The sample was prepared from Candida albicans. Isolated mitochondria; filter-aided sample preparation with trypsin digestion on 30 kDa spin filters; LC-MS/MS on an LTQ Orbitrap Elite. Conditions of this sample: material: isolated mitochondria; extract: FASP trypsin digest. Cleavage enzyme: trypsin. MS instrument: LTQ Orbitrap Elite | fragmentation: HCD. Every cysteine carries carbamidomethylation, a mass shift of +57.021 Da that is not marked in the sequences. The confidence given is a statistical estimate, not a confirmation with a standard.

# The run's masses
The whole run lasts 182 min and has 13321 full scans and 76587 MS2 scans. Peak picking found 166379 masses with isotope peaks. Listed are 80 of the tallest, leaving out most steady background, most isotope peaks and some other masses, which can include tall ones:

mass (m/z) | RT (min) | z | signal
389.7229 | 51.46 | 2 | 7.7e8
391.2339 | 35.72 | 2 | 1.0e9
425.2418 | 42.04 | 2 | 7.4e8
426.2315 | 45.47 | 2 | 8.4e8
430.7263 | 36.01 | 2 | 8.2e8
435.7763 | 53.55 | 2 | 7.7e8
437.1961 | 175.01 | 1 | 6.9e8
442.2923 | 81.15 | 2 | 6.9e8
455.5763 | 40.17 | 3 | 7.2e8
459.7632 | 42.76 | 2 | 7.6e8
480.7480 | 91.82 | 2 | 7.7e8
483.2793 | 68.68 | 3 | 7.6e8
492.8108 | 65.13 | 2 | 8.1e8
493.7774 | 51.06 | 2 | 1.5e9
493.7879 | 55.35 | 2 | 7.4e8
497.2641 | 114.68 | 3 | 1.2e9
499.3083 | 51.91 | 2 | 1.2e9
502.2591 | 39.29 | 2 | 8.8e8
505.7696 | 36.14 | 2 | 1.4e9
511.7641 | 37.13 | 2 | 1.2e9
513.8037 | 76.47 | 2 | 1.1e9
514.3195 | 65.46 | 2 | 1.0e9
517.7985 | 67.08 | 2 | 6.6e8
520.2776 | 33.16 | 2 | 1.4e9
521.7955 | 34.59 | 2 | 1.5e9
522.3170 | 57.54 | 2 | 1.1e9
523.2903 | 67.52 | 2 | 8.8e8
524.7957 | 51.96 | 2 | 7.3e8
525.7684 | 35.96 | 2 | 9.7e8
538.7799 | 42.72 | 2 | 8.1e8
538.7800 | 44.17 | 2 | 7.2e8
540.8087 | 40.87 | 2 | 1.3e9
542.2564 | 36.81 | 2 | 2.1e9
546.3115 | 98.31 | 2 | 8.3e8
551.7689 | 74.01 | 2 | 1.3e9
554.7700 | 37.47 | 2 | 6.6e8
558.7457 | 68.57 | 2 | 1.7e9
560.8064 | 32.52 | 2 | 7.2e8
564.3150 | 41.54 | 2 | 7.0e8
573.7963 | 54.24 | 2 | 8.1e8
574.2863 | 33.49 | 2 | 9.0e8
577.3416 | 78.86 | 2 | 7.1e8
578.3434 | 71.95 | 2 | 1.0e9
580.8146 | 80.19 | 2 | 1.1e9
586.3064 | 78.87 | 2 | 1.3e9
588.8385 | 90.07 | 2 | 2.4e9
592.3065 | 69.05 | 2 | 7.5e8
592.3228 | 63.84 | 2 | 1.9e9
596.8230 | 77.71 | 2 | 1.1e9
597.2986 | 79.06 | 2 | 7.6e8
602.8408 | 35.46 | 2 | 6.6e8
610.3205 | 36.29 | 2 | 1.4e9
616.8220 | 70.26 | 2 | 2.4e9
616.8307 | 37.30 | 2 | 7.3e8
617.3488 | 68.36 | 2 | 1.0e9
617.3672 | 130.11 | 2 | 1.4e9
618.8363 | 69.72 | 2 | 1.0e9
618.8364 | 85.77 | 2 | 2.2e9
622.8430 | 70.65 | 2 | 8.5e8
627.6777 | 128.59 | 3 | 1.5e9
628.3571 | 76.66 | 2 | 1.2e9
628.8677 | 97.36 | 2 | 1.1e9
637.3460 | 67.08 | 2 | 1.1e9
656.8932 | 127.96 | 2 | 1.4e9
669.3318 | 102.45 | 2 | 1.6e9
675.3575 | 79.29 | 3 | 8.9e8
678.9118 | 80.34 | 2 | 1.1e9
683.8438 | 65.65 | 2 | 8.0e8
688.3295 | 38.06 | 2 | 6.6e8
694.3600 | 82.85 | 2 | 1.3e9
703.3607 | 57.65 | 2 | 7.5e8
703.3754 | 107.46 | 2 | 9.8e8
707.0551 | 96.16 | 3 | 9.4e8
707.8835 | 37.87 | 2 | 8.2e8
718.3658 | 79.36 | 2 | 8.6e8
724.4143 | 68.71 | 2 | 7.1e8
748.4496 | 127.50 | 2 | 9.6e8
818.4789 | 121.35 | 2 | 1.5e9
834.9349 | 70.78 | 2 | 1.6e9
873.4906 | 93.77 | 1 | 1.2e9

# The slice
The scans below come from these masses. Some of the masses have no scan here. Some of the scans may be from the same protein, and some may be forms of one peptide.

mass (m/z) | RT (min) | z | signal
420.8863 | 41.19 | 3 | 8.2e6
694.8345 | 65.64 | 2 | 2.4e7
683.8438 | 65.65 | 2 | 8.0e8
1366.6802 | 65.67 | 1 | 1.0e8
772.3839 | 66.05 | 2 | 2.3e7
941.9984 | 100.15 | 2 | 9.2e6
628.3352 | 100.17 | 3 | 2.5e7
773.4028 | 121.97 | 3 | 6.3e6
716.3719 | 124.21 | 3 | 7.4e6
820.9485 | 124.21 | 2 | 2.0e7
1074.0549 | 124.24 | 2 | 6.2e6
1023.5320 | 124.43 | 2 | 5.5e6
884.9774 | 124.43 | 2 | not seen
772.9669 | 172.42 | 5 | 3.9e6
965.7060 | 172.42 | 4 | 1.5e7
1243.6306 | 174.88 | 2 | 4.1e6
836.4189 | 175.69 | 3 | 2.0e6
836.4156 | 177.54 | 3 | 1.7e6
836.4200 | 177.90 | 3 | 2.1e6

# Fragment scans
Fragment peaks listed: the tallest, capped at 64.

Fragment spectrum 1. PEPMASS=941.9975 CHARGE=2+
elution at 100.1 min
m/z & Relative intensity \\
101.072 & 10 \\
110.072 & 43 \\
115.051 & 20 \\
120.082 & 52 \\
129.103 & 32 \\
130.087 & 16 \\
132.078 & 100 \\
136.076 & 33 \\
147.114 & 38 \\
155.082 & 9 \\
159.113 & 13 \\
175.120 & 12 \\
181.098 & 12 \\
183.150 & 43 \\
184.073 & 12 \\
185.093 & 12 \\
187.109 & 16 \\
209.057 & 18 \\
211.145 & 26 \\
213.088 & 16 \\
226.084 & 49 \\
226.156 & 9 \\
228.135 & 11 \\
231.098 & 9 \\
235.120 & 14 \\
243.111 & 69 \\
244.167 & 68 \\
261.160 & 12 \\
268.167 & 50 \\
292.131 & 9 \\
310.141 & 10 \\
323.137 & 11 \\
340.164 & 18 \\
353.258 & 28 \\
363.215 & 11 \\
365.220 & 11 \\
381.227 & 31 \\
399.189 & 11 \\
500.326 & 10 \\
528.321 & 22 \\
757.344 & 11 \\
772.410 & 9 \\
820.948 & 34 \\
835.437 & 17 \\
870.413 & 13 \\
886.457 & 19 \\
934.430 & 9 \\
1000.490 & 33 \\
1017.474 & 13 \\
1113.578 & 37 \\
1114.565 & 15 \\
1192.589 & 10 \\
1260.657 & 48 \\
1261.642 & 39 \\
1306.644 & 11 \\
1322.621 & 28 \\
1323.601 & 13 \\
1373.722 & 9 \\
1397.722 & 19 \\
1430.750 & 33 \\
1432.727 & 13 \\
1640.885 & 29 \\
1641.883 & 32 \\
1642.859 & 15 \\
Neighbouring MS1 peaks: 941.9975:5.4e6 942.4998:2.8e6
Rank 1: NQPLGLFINNEYVHPK (confidence 99%)
Assignments: 243.11 is b2, 244.17 is y2, 120.08 is immonium F, 268.17 is internal-PLG, 226.08 is b2-NH3, 1260.66 is y10, 110.07 is immonium H, 183.15 is internal-PL-CO, 147.11 is y1, 1113.58 is y9, 820.95 is y14^2, 1430.75 is y12, 1000.49 is y8, 136.08 is immonium Y, 129.10 is y1-H2O, 1641.88 is y14 iso1, 381.23 is y3, 1640.89 is y14, 211.15 is internal-PL, 528.32 is internal-PLGLF, 886.46 is y7, 340.16 is b3, 130.09 is y1-NH3, 235.12 is internal-HP, 261.16 is internal-LF, 363.22 is y3-H2O, 228.14 is internal-IN, 323.14 is b3-NH3, 101.07 is immonium Q, 226.16 is y2-H2O, 772.41 is y6, 1373.72 is y11

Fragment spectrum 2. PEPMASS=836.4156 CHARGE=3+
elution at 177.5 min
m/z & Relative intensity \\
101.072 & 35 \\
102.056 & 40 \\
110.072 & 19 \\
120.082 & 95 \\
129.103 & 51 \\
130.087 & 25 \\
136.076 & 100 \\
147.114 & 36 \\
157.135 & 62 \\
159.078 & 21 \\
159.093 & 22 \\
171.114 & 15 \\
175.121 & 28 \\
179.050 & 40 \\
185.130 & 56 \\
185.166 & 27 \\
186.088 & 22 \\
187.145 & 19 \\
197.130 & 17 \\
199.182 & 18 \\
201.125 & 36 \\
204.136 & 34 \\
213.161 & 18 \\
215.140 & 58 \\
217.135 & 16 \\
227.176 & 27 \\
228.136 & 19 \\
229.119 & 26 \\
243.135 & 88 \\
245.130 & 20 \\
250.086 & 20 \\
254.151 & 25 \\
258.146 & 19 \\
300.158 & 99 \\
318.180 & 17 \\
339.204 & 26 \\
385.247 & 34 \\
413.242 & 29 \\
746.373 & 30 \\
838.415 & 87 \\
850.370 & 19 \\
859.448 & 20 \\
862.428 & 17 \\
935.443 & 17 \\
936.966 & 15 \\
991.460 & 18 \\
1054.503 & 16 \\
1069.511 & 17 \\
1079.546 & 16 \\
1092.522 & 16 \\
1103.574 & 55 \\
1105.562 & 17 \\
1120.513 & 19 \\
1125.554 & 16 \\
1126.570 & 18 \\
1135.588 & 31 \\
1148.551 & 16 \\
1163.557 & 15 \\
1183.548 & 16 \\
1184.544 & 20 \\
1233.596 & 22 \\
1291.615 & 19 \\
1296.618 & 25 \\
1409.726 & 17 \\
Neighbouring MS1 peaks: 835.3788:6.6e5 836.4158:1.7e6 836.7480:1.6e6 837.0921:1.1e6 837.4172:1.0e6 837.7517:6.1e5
Rank 1: LADLIEENAELLAQIETWDNGK with a sodium ion in place of a proton (+21.982 Da); the site is not settled (confidence 90%)
Assignments: 300.16 is b3, 157.14 is a2, 185.13 is b2, 129.10 is y1-H2O, 102.06 is immonium E, 147.11 is y1, 101.07 is immonium Q, 204.14 is y2, 385.25 is a4, 413.24 is b4, 130.09 is y1-NH3, 1296.62 is y11, 159.09 is immonium W, 1184.54 is y10 iso1, 991.46 is y17^2, 318.18 is y3, 862.43 is y15^2, 1409.73 is y12, 1183.55 is y10

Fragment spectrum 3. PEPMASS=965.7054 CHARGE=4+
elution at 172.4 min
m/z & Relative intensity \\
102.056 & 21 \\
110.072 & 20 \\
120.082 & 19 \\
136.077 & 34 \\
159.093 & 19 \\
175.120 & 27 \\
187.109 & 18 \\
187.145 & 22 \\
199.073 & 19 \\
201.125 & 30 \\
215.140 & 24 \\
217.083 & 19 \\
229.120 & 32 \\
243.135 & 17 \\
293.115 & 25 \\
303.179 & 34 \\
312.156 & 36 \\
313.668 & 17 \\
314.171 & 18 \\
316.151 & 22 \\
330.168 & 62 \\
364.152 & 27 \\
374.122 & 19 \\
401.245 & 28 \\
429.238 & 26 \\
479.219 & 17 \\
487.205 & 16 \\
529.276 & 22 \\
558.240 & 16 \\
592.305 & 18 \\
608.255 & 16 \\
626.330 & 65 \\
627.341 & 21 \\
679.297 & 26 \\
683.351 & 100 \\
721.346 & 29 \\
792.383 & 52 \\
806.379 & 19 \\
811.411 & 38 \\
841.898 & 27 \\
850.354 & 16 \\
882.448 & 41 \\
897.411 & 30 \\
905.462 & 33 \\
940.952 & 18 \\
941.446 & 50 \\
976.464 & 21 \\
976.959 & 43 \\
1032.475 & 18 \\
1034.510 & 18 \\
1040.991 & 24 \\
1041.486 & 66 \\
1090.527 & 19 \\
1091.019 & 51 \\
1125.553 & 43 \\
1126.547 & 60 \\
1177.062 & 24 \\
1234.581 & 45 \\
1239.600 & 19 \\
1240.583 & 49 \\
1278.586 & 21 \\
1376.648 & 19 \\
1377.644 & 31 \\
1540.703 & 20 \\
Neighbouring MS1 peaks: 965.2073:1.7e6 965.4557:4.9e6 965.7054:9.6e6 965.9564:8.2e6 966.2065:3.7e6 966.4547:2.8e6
Rank 1: ITDVYEALEEDIDTAVEAAQAAYHN[+0.9840]GWAQGPPEQR as its M+1 isotope (confidence 90%)
Assignments: 683.35 is y6, 1041.49 is y19^2, 626.33 is y5, 330.17 is b3, 1126.55 is y21^2, 792.38 is b7, 1091.02 is y20^2, 941.45 is y17^2, 1240.58 is y11, 1234.58 is y23^2, 976.96 is y18^2, 1125.55 is y10, 882.45 is y8, 811.41 is y7, 312.16 is b3-H2O, 303.18 is y2, 136.08 is immonium Y, 905.46 is b8, 229.12 is internal-DI, 1377.64 is y12, 201.13 is internal-DI-CO, 897.41 is y16-NH3^2, 721.35 is b6, 401.25 is a4, 175.12 is y1, 364.15 is internal-YEA, 841.90 is y15^2, 429.24 is b4, 293.12 is internal-YE, 215.14 is b2, 1177.06 is y22^2, 187.15 is a2, 316.15 is internal-TDV, 529.28 is y4, 1278.59 is b11, 102.06 is immonium E, 1540.70 is y13, 110.07 is immonium H, 159.09 is immonium W, 217.08 is internal-TD, 374.12 is internal-EED, 806.38 is y14^2, 199.07 is internal-TD-H2O, 314.17 is internal-EAL, 1032.48 is y19-H2O^2, 1034.51 is b9, 592.31 is b5, 313.67 is y5^2, 479.22 is internal-TDVY, 243.14 is internal-LE, 487.21 is internal-LEED

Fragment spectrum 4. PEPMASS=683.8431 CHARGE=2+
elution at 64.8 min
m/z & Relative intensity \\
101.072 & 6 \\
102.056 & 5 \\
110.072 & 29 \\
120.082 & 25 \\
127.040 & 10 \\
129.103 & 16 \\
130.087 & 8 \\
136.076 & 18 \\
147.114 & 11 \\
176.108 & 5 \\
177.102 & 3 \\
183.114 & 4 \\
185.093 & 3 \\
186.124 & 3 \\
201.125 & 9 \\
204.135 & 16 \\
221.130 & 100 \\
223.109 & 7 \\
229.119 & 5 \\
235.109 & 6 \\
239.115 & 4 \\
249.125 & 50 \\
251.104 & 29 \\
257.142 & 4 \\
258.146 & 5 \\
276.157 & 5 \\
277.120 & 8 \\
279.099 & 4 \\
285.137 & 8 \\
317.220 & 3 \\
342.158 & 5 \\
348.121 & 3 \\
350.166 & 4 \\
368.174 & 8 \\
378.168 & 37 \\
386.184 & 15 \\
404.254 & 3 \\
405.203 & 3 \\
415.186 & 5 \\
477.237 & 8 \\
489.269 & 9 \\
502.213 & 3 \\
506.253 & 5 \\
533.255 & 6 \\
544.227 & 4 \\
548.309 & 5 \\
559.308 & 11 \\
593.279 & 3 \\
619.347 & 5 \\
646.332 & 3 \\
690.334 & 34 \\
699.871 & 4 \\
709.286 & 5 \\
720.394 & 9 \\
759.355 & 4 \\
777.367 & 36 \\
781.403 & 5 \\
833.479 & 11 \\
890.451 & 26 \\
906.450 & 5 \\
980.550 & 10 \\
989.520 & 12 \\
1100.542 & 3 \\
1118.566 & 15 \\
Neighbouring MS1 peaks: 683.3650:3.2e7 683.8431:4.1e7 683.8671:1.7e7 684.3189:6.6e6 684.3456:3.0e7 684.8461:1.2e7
Rank 1: TFEVISPSTEEK (confidence 99%)
Assignments: 221.13 is a2, 249.13 is b2, 378.17 is b3, 777.37 is y7, 690.33 is y6, 890.45 is y8, 120.08 is immonium F, 129.10 is y1-H2O, 1118.57 is y10, 989.52 is y9, 147.11 is y1, 201.13 is internal-IS, 477.24 is b4, 277.12 is internal-FE, 130.09 is y1-NH3, 506.25 is y4, 229.12 is internal-EV, 276.16 is y2, 415.19 is internal-PSTE, 102.06 is immonium E, 258.15 is y2-H2O, 544.23 is internal-PSTEE, 183.11 is internal-IS-H2O, 759.36 is y7-H2O, 405.20 is y3, 593.28 is y5, 185.09 is internal-SP
Likely co-fragmented peptide: FTHFLTAGSSIGK (2+, m/z 683.37): 204.14 is y2, 317.22 is y3, 386.18 is b3, 404.25 is y4, 533.26 is b4, 548.31 is y6, 619.35 is y7, 720.39 is y8, 833.48 is y9, 980.55 is y10

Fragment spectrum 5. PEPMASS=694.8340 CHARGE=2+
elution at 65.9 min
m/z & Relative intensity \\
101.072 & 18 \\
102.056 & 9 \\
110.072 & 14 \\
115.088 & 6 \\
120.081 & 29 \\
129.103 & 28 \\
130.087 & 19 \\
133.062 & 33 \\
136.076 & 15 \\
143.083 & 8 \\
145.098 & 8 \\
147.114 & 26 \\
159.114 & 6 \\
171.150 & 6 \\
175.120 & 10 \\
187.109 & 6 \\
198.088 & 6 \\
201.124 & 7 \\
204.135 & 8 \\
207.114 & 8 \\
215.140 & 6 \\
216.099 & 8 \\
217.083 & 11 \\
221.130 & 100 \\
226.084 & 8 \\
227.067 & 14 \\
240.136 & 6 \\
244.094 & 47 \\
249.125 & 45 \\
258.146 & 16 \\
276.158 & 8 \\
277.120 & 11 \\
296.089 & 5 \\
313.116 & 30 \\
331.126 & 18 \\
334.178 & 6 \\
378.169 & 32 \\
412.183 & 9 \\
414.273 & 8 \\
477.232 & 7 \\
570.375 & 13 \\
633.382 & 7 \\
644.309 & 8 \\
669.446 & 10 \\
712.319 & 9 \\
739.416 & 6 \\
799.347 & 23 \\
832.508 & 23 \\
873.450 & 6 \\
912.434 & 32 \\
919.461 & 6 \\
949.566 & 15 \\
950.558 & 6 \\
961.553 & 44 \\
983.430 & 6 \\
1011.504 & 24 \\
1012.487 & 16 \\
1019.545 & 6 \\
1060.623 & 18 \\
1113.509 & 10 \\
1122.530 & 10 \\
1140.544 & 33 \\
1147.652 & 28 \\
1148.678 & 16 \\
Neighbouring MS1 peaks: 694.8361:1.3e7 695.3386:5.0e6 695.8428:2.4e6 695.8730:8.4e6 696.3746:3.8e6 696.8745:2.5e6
Against scan 4, this peptide measures about 21.98 Da heavier. Recurring here: scan 4's b2, b3, b4, y1 and y2. Moved by the same mass: that scan's y6 to 712.32, y7 to 799.35, y8 to 912.43, y9 to 1011.50, y10 to 1140.54.
Rank 1: TFEVISPSTEEK, carrying a sodium ion in place of a proton (+21.982 Da) at an undetermined site (confidence 90%)
Assignments: 221.13 is a2, 249.13 is b2, 1140.54 is y10, 912.43 is y8, 378.17 is b3, 120.08 is immonium F, 129.10 is y1-H2O, 147.11 is y1, 1011.50 is y9, 799.35 is y7, 130.09 is y1-NH3, 258.15 is y2-H2O, 277.12 is internal-FE, 1113.51 is b10, 1122.53 is y10-H2O, 102.06 is immonium E, 712.32 is y6, 276.16 is y2, 644.31 is y11^2, 201.12 is internal-IS, 477.23 is b4

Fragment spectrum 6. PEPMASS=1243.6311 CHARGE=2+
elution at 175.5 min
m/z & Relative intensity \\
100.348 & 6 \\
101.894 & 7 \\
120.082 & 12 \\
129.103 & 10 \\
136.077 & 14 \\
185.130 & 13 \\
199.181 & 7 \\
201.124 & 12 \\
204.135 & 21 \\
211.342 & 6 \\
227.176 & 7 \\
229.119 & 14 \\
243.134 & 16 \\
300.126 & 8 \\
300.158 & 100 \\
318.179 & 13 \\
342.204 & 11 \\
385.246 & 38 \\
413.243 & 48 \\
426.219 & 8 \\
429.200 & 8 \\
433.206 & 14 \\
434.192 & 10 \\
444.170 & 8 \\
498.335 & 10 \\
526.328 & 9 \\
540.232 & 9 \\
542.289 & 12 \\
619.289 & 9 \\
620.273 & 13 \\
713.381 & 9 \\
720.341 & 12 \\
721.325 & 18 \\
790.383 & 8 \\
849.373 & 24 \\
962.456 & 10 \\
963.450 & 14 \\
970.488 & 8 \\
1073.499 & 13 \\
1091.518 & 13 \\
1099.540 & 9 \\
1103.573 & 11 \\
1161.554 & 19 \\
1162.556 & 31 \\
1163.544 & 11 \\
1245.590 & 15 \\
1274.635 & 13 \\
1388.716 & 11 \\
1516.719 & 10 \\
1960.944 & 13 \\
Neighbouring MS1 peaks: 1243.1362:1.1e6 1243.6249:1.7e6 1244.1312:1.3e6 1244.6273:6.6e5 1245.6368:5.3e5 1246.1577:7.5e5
Compared with scan 2, the neutral mass is about 20.98 Da lighter. Shared peaks include scan 2's b2, b3, b4, y2 and y3.
Rank 1: LADLIEEN[+0.9840]AELLAQIETWDNGK (confidence 85%); else LADLIEENAELLAQIETWDNGK as its M+1 isotope (confidence 5%)
Assignments (best match): 300.16 is b3, 413.24 is b4, 385.25 is a4, 849.37 is y7, 204.14 is y2, 1161.55 is y10, 243.13 is internal-IE, 229.12 is internal-DL, 433.21 is y4, 318.18 is y3, 1274.64 is y11, 185.13 is b2, 1960.94 is y17, 1073.50 is y9-NH3, 720.34 is y6, 201.12 is internal-DL-CO, 342.20 is internal-DLI, 962.46 is y8, 498.34 is a5, 129.10 is y1-H2O, 619.29 is y5, 1099.54 is b10, 526.33 is b5, 970.49 is b9, 429.20 is internal-N[+0.9840]AEL, 227.18 is internal-LI, 199.18 is internal-LI-CO

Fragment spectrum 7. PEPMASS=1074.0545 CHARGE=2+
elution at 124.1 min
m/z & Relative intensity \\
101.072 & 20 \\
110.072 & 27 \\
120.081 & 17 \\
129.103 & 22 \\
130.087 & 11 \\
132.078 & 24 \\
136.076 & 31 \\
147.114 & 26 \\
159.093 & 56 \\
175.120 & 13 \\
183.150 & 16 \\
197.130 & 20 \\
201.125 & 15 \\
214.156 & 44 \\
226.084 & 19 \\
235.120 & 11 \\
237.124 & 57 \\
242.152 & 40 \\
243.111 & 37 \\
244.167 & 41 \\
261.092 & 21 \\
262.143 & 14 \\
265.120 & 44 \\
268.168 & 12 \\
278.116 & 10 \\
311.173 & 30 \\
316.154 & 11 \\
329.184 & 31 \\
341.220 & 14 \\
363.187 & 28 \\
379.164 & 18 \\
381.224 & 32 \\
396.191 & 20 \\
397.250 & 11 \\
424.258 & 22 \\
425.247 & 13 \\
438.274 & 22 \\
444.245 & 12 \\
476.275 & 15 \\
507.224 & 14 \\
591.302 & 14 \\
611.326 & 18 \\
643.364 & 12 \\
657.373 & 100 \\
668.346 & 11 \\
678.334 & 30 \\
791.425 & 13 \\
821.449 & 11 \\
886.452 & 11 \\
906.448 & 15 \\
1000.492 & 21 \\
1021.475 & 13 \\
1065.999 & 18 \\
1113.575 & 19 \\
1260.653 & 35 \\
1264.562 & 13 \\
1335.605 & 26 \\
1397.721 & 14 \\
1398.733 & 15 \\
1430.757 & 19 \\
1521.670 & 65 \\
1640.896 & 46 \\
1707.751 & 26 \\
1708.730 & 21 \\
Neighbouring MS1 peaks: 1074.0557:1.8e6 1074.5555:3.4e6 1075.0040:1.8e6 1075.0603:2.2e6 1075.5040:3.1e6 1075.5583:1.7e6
Compared with scan 1, the neutral mass is about 264.11 Da heavier. Shared peaks include scan 1's y2, y3, y7, y8, y9, y10, y12 and y14. Shifted by that mass: scan 1's b2 to 507.22 (b4 here).
Rank 1: TYNQPLGLFINNEYVHPK (confidence 99%)
Assignments: 237.12 is a2, 1640.90 is y14, 265.12 is b2, 244.17 is y2, 1260.65 is y10, 381.22 is y3, 136.08 is immonium Y, 110.07 is immonium H, 147.11 is y1, 129.10 is y1-H2O, 1000.49 is y8, 101.07 is immonium Q, 1430.76 is y12, 1113.58 is y9, 379.16 is b3, 120.08 is immonium F, 507.22 is b4, 643.36 is y5, 268.17 is internal-PLG, 886.45 is y7, 130.09 is y1-NH3

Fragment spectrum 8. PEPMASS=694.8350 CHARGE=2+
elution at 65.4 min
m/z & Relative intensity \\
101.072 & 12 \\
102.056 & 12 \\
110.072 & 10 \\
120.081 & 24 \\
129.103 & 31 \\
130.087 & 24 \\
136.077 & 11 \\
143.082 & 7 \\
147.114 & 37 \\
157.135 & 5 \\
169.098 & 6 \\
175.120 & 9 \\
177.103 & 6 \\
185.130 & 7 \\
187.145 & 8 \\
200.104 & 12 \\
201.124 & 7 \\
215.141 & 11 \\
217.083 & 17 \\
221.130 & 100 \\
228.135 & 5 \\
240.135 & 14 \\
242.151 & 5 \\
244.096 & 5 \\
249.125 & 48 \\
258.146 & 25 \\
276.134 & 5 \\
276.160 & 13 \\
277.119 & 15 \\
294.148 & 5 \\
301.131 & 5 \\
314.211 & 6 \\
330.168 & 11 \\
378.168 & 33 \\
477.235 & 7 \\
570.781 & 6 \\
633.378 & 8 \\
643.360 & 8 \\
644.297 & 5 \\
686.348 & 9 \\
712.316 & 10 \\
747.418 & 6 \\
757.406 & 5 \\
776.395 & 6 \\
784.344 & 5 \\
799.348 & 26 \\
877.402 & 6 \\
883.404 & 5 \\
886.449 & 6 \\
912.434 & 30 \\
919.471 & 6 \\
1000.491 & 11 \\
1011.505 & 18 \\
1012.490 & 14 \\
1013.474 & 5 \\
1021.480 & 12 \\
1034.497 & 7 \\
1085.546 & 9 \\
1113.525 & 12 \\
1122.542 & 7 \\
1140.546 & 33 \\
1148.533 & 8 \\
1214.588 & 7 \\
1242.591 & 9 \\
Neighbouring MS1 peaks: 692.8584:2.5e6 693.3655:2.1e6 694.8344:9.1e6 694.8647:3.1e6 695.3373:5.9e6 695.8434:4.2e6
Same precursor as scan 5. Shared peaks include scan 5's b4, y1, y2, y6, y7, y8, y9 and y10.
Rank 1: TFEVISPSTEEK, carrying a sodium ion in place of a proton (+21.982 Da) at an undetermined site (confidence 90%)
Assignments: 221.13 is a2, 249.13 is b2, 147.11 is y1, 378.17 is b3, 1140.55 is y10, 129.10 is y1-H2O, 912.43 is y8, 799.35 is y7, 258.15 is y2-H2O, 130.09 is y1-NH3, 120.08 is immonium F, 1011.51 is y9, 277.12 is internal-FE, 276.16 is y2, 102.06 is immonium E, 712.32 is y6, 1122.54 is y10-H2O, 477.24 is b4, 201.12 is internal-IS, 570.78 is y10^2

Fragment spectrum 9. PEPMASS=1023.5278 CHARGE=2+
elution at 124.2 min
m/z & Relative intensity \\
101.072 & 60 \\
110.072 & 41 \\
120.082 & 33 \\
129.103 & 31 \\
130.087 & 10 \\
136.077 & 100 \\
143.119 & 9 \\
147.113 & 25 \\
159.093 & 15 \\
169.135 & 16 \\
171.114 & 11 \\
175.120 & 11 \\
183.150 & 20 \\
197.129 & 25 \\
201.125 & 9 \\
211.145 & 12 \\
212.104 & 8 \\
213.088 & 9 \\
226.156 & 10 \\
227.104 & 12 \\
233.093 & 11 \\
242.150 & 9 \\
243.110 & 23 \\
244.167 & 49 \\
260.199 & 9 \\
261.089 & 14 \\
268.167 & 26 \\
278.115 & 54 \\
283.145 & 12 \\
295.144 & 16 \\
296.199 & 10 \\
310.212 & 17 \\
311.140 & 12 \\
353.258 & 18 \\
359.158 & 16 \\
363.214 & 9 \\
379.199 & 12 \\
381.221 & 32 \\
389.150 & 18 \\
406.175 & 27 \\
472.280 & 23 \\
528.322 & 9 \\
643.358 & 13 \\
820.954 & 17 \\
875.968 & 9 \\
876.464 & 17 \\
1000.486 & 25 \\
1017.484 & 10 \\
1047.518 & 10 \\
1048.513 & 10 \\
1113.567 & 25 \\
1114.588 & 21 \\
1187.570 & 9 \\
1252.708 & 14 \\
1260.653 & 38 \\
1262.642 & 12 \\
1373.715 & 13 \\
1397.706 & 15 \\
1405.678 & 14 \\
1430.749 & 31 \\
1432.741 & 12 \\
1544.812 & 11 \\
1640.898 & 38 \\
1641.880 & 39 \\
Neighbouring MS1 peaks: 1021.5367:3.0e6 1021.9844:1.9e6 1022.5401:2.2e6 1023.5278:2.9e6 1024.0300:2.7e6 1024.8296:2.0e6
Against scan 7, this peptide measures about 101.05 Da lighter. Shared peaks include that scan's y2, y3, y5, y8, y9, y10, y12 and y14. Shifted by that mass: scan 7's b3 to 278.12 (b2 here), b4 to 406.18 (b3 here).
Rank 1: YNQPLGLFINNEYVHPK (confidence 99%)
Assignments: 136.08 is immonium Y, 101.07 is immonium Q, 278.12 is b2, 244.17 is y2, 110.07 is immonium H, 1640.90 is y14, 1260.65 is y10, 120.08 is immonium F, 381.22 is y3, 1430.75 is y12, 129.10 is y1-H2O, 406.18 is b3, 268.17 is internal-PLG, 147.11 is y1, 1000.49 is y8, 1113.57 is y9, 243.11 is internal-NQ, 183.15 is internal-PL-CO, 389.15 is b3-NH3, 876.46 is y15-NH3^2, 820.95 is y14^2, 261.09 is b2-NH3, 643.36 is y5, 1373.72 is y11, 211.15 is internal-PL, 171.11 is internal-LG, 226.16 is y2-H2O, 130.09 is y1-NH3, 363.21 is y3-H2O, 528.32 is internal-PLGLF, 875.97 is y15-H2O^2, 143.12 is internal-LG-CO

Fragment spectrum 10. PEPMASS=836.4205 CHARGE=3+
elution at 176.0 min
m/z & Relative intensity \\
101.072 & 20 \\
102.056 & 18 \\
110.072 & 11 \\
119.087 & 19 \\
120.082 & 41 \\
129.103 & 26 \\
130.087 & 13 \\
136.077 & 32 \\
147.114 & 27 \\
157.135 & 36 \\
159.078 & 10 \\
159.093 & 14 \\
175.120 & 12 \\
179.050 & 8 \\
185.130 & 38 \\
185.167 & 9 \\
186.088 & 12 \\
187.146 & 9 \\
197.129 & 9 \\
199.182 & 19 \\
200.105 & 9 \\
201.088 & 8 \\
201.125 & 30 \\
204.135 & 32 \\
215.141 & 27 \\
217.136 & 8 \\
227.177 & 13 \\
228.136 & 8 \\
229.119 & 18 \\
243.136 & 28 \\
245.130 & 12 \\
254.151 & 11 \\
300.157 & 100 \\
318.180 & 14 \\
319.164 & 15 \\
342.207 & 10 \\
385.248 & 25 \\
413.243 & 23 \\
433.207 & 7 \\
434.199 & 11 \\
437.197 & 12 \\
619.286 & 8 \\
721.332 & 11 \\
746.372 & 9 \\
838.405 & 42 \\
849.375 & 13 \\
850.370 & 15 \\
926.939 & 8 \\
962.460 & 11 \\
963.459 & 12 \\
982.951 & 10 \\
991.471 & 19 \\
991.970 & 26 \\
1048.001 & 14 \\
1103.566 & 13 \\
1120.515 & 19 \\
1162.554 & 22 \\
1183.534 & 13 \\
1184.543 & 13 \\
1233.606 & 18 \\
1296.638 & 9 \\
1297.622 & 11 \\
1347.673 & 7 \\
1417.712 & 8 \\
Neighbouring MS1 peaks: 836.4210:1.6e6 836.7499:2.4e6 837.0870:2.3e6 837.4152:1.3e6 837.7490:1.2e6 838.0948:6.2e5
Same precursor as scan 2, but 2 min earlier. A modification may sit on another residue here, which would move the fragments between the two sites. Shared peaks include scan 2's b2, b3, b4, y1, y2 and y3.
Rank 1: LADLIEENAELLAQIETWDNGK + a sodium ion in place of a proton (+21.982 Da) (site open) (confidence 90%)
Assignments: 300.16 is b3, 185.13 is b2, 157.14 is a2, 204.14 is y2, 147.11 is y1, 129.10 is y1-H2O, 385.25 is a4, 413.24 is b4, 101.07 is immonium Q, 991.47 is b9, 1120.52 is b10, 1233.61 is b11, 102.06 is immonium E, 159.09 is immonium W, 318.18 is y3, 1048.00 is y18^2, 130.09 is y1-NH3, 849.38 is y7, 963.46 is y8 iso1, 962.46 is y8, 982.95 is y17-NH3^2, 342.21 is internal-DLI, 1417.71 is b13, 619.29 is y5, 926.94 is y16^2, 433.21 is y4

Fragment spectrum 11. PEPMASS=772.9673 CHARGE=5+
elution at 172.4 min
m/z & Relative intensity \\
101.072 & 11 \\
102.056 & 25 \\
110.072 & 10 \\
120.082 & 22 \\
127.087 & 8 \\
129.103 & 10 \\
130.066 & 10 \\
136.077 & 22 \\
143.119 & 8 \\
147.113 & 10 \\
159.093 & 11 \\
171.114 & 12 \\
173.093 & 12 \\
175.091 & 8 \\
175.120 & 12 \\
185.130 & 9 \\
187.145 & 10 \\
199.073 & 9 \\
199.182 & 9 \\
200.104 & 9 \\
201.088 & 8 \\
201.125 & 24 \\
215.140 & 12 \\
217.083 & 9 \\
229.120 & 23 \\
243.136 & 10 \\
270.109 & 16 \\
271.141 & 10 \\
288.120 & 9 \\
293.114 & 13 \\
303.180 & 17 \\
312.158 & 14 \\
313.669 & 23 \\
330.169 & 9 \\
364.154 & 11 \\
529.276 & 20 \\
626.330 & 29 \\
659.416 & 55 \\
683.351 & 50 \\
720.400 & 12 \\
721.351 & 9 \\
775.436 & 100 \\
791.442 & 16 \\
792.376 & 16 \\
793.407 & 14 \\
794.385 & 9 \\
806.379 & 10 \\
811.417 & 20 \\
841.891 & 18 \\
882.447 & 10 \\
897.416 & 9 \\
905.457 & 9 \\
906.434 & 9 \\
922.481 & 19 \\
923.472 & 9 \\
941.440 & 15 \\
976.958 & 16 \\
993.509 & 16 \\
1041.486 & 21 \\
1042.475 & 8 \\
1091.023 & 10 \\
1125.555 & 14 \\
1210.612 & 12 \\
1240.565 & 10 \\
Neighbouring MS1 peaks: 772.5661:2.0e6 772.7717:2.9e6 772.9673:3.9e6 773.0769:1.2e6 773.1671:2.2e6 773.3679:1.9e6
Rank 1: ITDVYEALEEDIDTAVEAAQAAYHN[+0.9840]GWAQGPPEQR as its M+2 isotope (confidence 90%)
Assignments: 683.35 is y6, 626.33 is y5, 102.06 is immonium E, 201.13 is internal-DI-CO, 229.12 is internal-DI, 313.67 is y5^2, 136.08 is immonium Y, 1041.49 is y19^2, 811.42 is y7, 529.28 is y4, 841.89 is y15^2, 303.18 is y2, 792.38 is b7, 270.11 is internal-DTA-H2O, 976.96 is y18^2, 941.44 is y17^2, 793.41 is y7-H2O, 1125.56 is y10, 312.16 is b3-H2O, 293.11 is internal-YE, 215.14 is b2, 175.12 is y1, 171.11 is internal-AV, 173.09 is internal-TA, 364.15 is internal-YEA, 101.07 is immonium Q, 159.09 is immonium W, 187.15 is a2, 110.07 is immonium H, 806.38 is y14^2, 1091.02 is y20^2, 243.14 is internal-LE, 1240.57 is y11, 882.45 is y8, 271.14 is internal-AAQ, 199.07 is internal-TD-H2O, 905.46 is b8, 217.08 is internal-TD, 897.42 is y16-NH3^2, 200.10 is internal-AQ, 330.17 is b3, 721.35 is b6, 794.39 is y7-NH3, 185.13 is internal-AL, 288.12 is internal-DTA, 201.09 is internal-EA, 143.12 is internal-AV-CO

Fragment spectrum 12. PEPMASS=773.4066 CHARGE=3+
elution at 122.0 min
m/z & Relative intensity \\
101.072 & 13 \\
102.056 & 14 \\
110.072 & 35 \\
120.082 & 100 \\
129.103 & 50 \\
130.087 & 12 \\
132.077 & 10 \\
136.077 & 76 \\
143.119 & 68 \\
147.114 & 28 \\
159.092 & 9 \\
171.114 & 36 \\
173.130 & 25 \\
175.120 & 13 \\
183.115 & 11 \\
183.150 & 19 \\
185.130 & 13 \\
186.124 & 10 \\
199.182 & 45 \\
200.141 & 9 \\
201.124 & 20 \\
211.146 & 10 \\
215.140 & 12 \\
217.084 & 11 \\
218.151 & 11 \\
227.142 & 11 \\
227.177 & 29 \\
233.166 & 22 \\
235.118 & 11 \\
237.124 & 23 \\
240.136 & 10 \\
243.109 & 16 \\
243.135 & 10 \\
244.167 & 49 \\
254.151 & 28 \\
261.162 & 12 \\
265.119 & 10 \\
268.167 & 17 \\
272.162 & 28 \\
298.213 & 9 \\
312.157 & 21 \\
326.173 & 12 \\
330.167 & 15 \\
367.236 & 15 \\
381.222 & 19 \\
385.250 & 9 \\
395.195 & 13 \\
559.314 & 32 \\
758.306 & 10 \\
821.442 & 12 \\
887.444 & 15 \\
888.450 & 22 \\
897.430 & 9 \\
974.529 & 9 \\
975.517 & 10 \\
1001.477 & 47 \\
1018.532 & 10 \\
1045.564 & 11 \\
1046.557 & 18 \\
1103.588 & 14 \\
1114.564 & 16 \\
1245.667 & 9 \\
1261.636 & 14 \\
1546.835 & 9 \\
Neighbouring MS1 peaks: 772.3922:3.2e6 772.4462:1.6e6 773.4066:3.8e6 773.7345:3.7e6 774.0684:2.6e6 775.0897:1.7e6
Against scan 7, this peptide measures about 171.10 Da heavier. Recurring here: scan 7's y1, y2 and y3.
Rank 1: GITYNQPLGLFINN[+0.9840]EYVHPK (confidence 80%); else GITYNQPLGLFIN[+0.9840]NEYVHPK (confidence 5%); else another sequence or form (confidence 15%)
Assignments (best match): 120.08 is immonium F, 136.08 is immonium Y, 143.12 is a2, 129.10 is y1-H2O, 244.17 is y2, 1001.48 is y8, 171.11 is b2, 110.07 is immonium H, 272.16 is b3, 147.11 is y1, 254.15 is b3-H2O, 237.12 is internal-TY-CO, 233.17 is internal-LF-CO, 381.22 is y3, 183.15 is internal-PL-CO, 268.17 is internal-PLG, 243.11 is internal-NQ, 1114.56 is y9, 887.44 is y7, 102.06 is immonium E, 1261.64 is y10, 101.07 is immonium Q, 821.44 is y14^2, 215.14 is internal-IT, 261.16 is internal-LF, 130.09 is y1-NH3, 227.14 is y2-NH3, 235.12 is internal-HP, 211.15 is internal-PL, 265.12 is internal-TY

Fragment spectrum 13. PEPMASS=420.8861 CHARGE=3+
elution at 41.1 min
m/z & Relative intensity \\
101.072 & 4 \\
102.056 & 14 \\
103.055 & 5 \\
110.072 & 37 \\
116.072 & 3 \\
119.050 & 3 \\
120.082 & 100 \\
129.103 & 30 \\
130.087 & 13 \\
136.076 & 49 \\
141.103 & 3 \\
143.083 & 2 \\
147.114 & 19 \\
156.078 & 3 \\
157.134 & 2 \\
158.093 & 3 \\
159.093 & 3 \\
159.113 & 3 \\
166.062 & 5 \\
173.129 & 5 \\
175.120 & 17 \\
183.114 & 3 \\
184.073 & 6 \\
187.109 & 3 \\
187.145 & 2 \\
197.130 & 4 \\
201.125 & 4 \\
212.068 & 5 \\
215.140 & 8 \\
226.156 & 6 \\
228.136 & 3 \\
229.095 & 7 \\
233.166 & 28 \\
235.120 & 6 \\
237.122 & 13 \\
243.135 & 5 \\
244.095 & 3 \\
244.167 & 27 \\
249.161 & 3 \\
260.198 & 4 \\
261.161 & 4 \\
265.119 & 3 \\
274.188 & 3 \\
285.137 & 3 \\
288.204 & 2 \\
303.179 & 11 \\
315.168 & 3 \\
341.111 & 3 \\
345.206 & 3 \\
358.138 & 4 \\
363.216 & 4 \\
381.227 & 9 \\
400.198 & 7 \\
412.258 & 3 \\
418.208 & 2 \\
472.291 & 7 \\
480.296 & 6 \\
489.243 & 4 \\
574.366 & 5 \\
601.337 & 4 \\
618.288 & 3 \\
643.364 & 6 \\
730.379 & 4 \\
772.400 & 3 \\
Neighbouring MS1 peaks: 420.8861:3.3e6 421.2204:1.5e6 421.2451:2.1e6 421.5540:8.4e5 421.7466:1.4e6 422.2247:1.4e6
Against scan 1, this peptide measures about 622.34 Da lighter. The peaks in common include scan 1's y1, y2, y3 and y6.
Rank 1: FINNEYVHPK (confidence 99%)
Assignments: 120.08 is immonium F, 136.08 is immonium Y, 110.07 is immonium H, 129.10 is y1-H2O, 233.17 is a2, 244.17 is y2, 147.11 is y1, 102.06 is immonium E, 130.09 is y1-NH3, 381.23 is y3, 400.20 is internal-YVH, 229.10 is internal-NN, 235.12 is internal-HP, 480.30 is y4, 643.36 is y5, 226.16 is y2-H2O, 261.16 is b2, 363.22 is y3-H2O, 489.24 is b4, 358.14 is internal-NNE, 618.29 is b5, 772.40 is y6, 228.14 is internal-IN, 244.10 is internal-NE

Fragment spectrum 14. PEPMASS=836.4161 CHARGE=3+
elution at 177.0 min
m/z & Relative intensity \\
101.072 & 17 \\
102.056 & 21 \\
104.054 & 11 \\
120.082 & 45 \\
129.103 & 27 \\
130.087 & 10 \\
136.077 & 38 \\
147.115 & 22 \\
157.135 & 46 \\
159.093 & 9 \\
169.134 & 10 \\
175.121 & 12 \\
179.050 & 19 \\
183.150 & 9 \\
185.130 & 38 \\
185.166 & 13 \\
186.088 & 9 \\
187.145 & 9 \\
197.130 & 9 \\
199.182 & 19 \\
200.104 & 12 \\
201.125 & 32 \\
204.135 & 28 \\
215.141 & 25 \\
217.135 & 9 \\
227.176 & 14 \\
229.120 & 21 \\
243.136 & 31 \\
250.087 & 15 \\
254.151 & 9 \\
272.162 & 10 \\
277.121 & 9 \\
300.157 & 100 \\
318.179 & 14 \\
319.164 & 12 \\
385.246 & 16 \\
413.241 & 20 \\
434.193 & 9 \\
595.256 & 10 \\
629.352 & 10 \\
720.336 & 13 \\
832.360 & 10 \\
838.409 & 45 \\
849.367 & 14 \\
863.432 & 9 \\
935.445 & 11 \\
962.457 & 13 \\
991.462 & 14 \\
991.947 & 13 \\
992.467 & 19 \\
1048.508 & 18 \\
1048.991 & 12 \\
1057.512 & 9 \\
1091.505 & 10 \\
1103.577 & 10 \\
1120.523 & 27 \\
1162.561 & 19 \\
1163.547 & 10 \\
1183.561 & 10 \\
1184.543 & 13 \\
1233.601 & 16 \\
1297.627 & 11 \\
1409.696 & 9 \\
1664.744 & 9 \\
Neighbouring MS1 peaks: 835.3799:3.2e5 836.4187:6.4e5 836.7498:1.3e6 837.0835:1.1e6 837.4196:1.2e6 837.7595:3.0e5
The same precursor as scan 2. A modification may sit on another residue here, which would move the fragments between the two sites. The peaks in common include that scan's b2, b3, b4, y1, y2 and y3.
Rank 1: LADLIEENAELLAQIETWDNGK plus a sodium ion in place of a proton (+21.982 Da), site not determined (confidence 90%)
Assignments: 300.16 is b3, 157.14 is a2, 185.13 is b2, 204.14 is y2, 1120.52 is b10, 129.10 is y1-H2O, 147.12 is y1, 102.06 is immonium E, 413.24 is b4, 101.07 is immonium Q, 1233.60 is b11, 385.25 is a4, 849.37 is y7, 991.46 is b9, 318.18 is y3, 720.34 is y6, 962.46 is y8, 272.16 is a3, 832.36 is y7-NH3, 130.09 is y1-NH3, 159.09 is immonium W

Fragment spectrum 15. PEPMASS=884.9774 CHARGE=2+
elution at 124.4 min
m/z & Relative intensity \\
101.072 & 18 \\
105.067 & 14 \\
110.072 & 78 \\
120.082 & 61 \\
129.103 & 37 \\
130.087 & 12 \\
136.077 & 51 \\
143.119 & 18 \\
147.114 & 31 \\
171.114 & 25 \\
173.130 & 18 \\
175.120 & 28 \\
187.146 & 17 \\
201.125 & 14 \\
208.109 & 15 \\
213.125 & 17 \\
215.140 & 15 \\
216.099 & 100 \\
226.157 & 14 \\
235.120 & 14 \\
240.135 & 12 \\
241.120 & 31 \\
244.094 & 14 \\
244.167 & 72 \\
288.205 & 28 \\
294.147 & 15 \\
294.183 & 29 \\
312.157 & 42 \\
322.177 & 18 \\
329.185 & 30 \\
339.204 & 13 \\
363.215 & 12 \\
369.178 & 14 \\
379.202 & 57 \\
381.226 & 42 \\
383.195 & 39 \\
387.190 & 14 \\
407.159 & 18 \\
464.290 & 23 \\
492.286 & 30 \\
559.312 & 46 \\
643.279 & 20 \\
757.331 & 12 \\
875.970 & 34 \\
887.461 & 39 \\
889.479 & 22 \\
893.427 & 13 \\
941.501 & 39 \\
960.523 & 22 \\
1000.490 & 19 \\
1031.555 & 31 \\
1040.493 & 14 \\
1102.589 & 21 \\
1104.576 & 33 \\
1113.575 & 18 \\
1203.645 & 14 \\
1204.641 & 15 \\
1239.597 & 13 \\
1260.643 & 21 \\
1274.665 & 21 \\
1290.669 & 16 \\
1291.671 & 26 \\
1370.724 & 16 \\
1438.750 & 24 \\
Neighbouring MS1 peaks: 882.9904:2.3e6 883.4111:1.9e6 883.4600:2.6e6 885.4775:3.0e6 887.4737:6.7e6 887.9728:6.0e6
Against scan 1, the neutral mass is about 114.04 Da lighter. Shared peaks include scan 1's y1, y2, y3, y8, y9 and y10.
Rank 1: QPLGLFINNEYVHPK (confidence 99%)
Assignments: 110.07 is immonium H, 244.17 is y2, 120.08 is immonium F, 379.20 is b4-NH3, 136.08 is immonium Y, 381.23 is y3, 129.10 is y1-H2O, 875.97 is p-H2O^2, 147.11 is y1, 492.29 is b5-NH3, 1260.64 is y10, 1000.49 is y8, 1113.58 is y9, 101.07 is a1, 322.18 is b3-NH3, 407.16 is internal-NEY, 1370.72 is b12-H2O, 208.11 is b2-H2O, 226.16 is y2-H2O, 339.20 is b3, 130.09 is y1-NH3, 363.22 is y3-H2O

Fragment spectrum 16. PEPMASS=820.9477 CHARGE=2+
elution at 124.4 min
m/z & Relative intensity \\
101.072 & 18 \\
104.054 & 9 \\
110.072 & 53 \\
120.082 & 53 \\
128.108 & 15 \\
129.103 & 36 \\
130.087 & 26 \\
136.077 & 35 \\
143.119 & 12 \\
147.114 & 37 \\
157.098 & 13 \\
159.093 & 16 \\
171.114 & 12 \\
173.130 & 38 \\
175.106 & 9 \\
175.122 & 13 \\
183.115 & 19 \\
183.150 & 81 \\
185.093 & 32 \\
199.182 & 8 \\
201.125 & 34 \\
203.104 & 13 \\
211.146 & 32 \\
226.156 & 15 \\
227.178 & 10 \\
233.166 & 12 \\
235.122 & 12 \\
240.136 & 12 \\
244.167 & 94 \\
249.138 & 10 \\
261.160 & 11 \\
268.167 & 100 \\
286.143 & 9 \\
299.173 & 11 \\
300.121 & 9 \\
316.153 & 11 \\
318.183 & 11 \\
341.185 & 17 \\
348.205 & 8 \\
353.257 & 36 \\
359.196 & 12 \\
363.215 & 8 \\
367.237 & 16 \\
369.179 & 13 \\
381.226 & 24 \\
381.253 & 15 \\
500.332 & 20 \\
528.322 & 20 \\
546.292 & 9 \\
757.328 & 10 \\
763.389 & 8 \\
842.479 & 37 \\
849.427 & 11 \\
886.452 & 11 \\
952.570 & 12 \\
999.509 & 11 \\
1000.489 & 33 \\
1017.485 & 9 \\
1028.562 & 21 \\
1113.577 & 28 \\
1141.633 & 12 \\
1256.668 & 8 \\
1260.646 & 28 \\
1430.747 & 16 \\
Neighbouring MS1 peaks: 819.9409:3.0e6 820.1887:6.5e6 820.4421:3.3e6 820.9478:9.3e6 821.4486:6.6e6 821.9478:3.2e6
Against scan 15, this peptide measures about 128.06 Da lighter. Recurring here: that scan's y1, y2, y3, y8 and y9. Shifted by that mass: scan 15's b3 to 211.15 (b2 here).
Rank 1: PLGLFINNEYVHPK (confidence 99%)
Assignments: 268.17 is b3, 244.17 is y2, 183.15 is a2, 120.08 is immonium F, 110.07 is immonium H, 147.11 is y1, 353.26 is a4, 129.10 is y1-H2O, 136.08 is immonium Y, 1000.49 is y8, 211.15 is b2, 1113.58 is y9, 130.09 is y1-NH3, 381.23 is y3, 528.32 is b5, 1430.75 is y12, 226.16 is y2-H2O, 381.25 is b4, 171.11 is internal-LG, 235.12 is internal-HP, 233.17 is internal-LF-CO, 143.12 is internal-LG-CO, 261.16 is internal-LF, 318.18 is internal-GLF, 886.45 is y7, 363.22 is y3-H2O

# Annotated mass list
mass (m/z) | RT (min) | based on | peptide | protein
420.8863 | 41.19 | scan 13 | FINNEYVHPK | ALD5
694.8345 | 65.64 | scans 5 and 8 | TFEVISPSTEEK, carrying a sodium ion in place of a proton (+21.982 Da) at an undetermined site | ALD5
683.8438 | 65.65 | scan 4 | TFEVISPSTEEK | ALD5
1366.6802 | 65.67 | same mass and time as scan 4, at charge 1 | TFEVISPSTEEK | ALD5
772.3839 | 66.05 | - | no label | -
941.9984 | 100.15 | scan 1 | NQPLGLFINNEYVHPK | ALD5
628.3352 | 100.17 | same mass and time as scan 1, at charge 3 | NQPLGLFINNEYVHPK | ALD5
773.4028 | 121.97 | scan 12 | GITYNQPLGLFINN[+0.9840]EYVHPK (site uncertain) | ALD5
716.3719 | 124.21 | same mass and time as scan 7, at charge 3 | TYNQPLGLFINNEYVHPK | ALD5
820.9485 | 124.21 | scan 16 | PLGLFINNEYVHPK | ALD5
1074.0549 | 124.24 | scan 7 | TYNQPLGLFINNEYVHPK | ALD5
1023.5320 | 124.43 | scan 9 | YNQPLGLFINNEYVHPK | ALD5
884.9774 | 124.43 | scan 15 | QPLGLFINNEYVHPK | ALD5
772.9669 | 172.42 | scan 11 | ITDVYEALEEDIDTAVEAAQAAYHN[+0.9840]GWAQGPPEQR as its M+2 isotope | ALD5
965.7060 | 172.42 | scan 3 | ITDVYEALEEDIDTAVEAAQAAYHN[+0.9840]GWAQGPPEQR as its M+1 isotope | ALD5
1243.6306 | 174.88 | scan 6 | LADLIEEN[+0.9840]AELLAQIETWDNGK (modification uncertain) | ALD5
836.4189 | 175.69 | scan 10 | LADLIEENAELLAQIETWDNGK plus a sodium ion in place of a proton (+21.982 Da), site not determined | ALD5
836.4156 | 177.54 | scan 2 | LADLIEENAELLAQIETWDNGK with a sodium ion in place of a proton (+21.982 Da) (unlocalised) | ALD5
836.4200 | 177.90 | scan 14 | LADLIEENAELLAQIETWDNGK plus a sodium ion in place of a proton (+21.982 Da), site not determined | ALD5

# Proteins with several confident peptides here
- Scans 1, 2, 3, 4, 5, 6, 7, 8, 9, 10, 11, 12, 13, 14, 15 and 16: 10 peptides of Aldehyde dehydrogenase (NAD(P)(+)) (ALD5, A0A1D8PGT5). These scans cover residues 17-36, 40-86 and 93-114 of its 499 residues.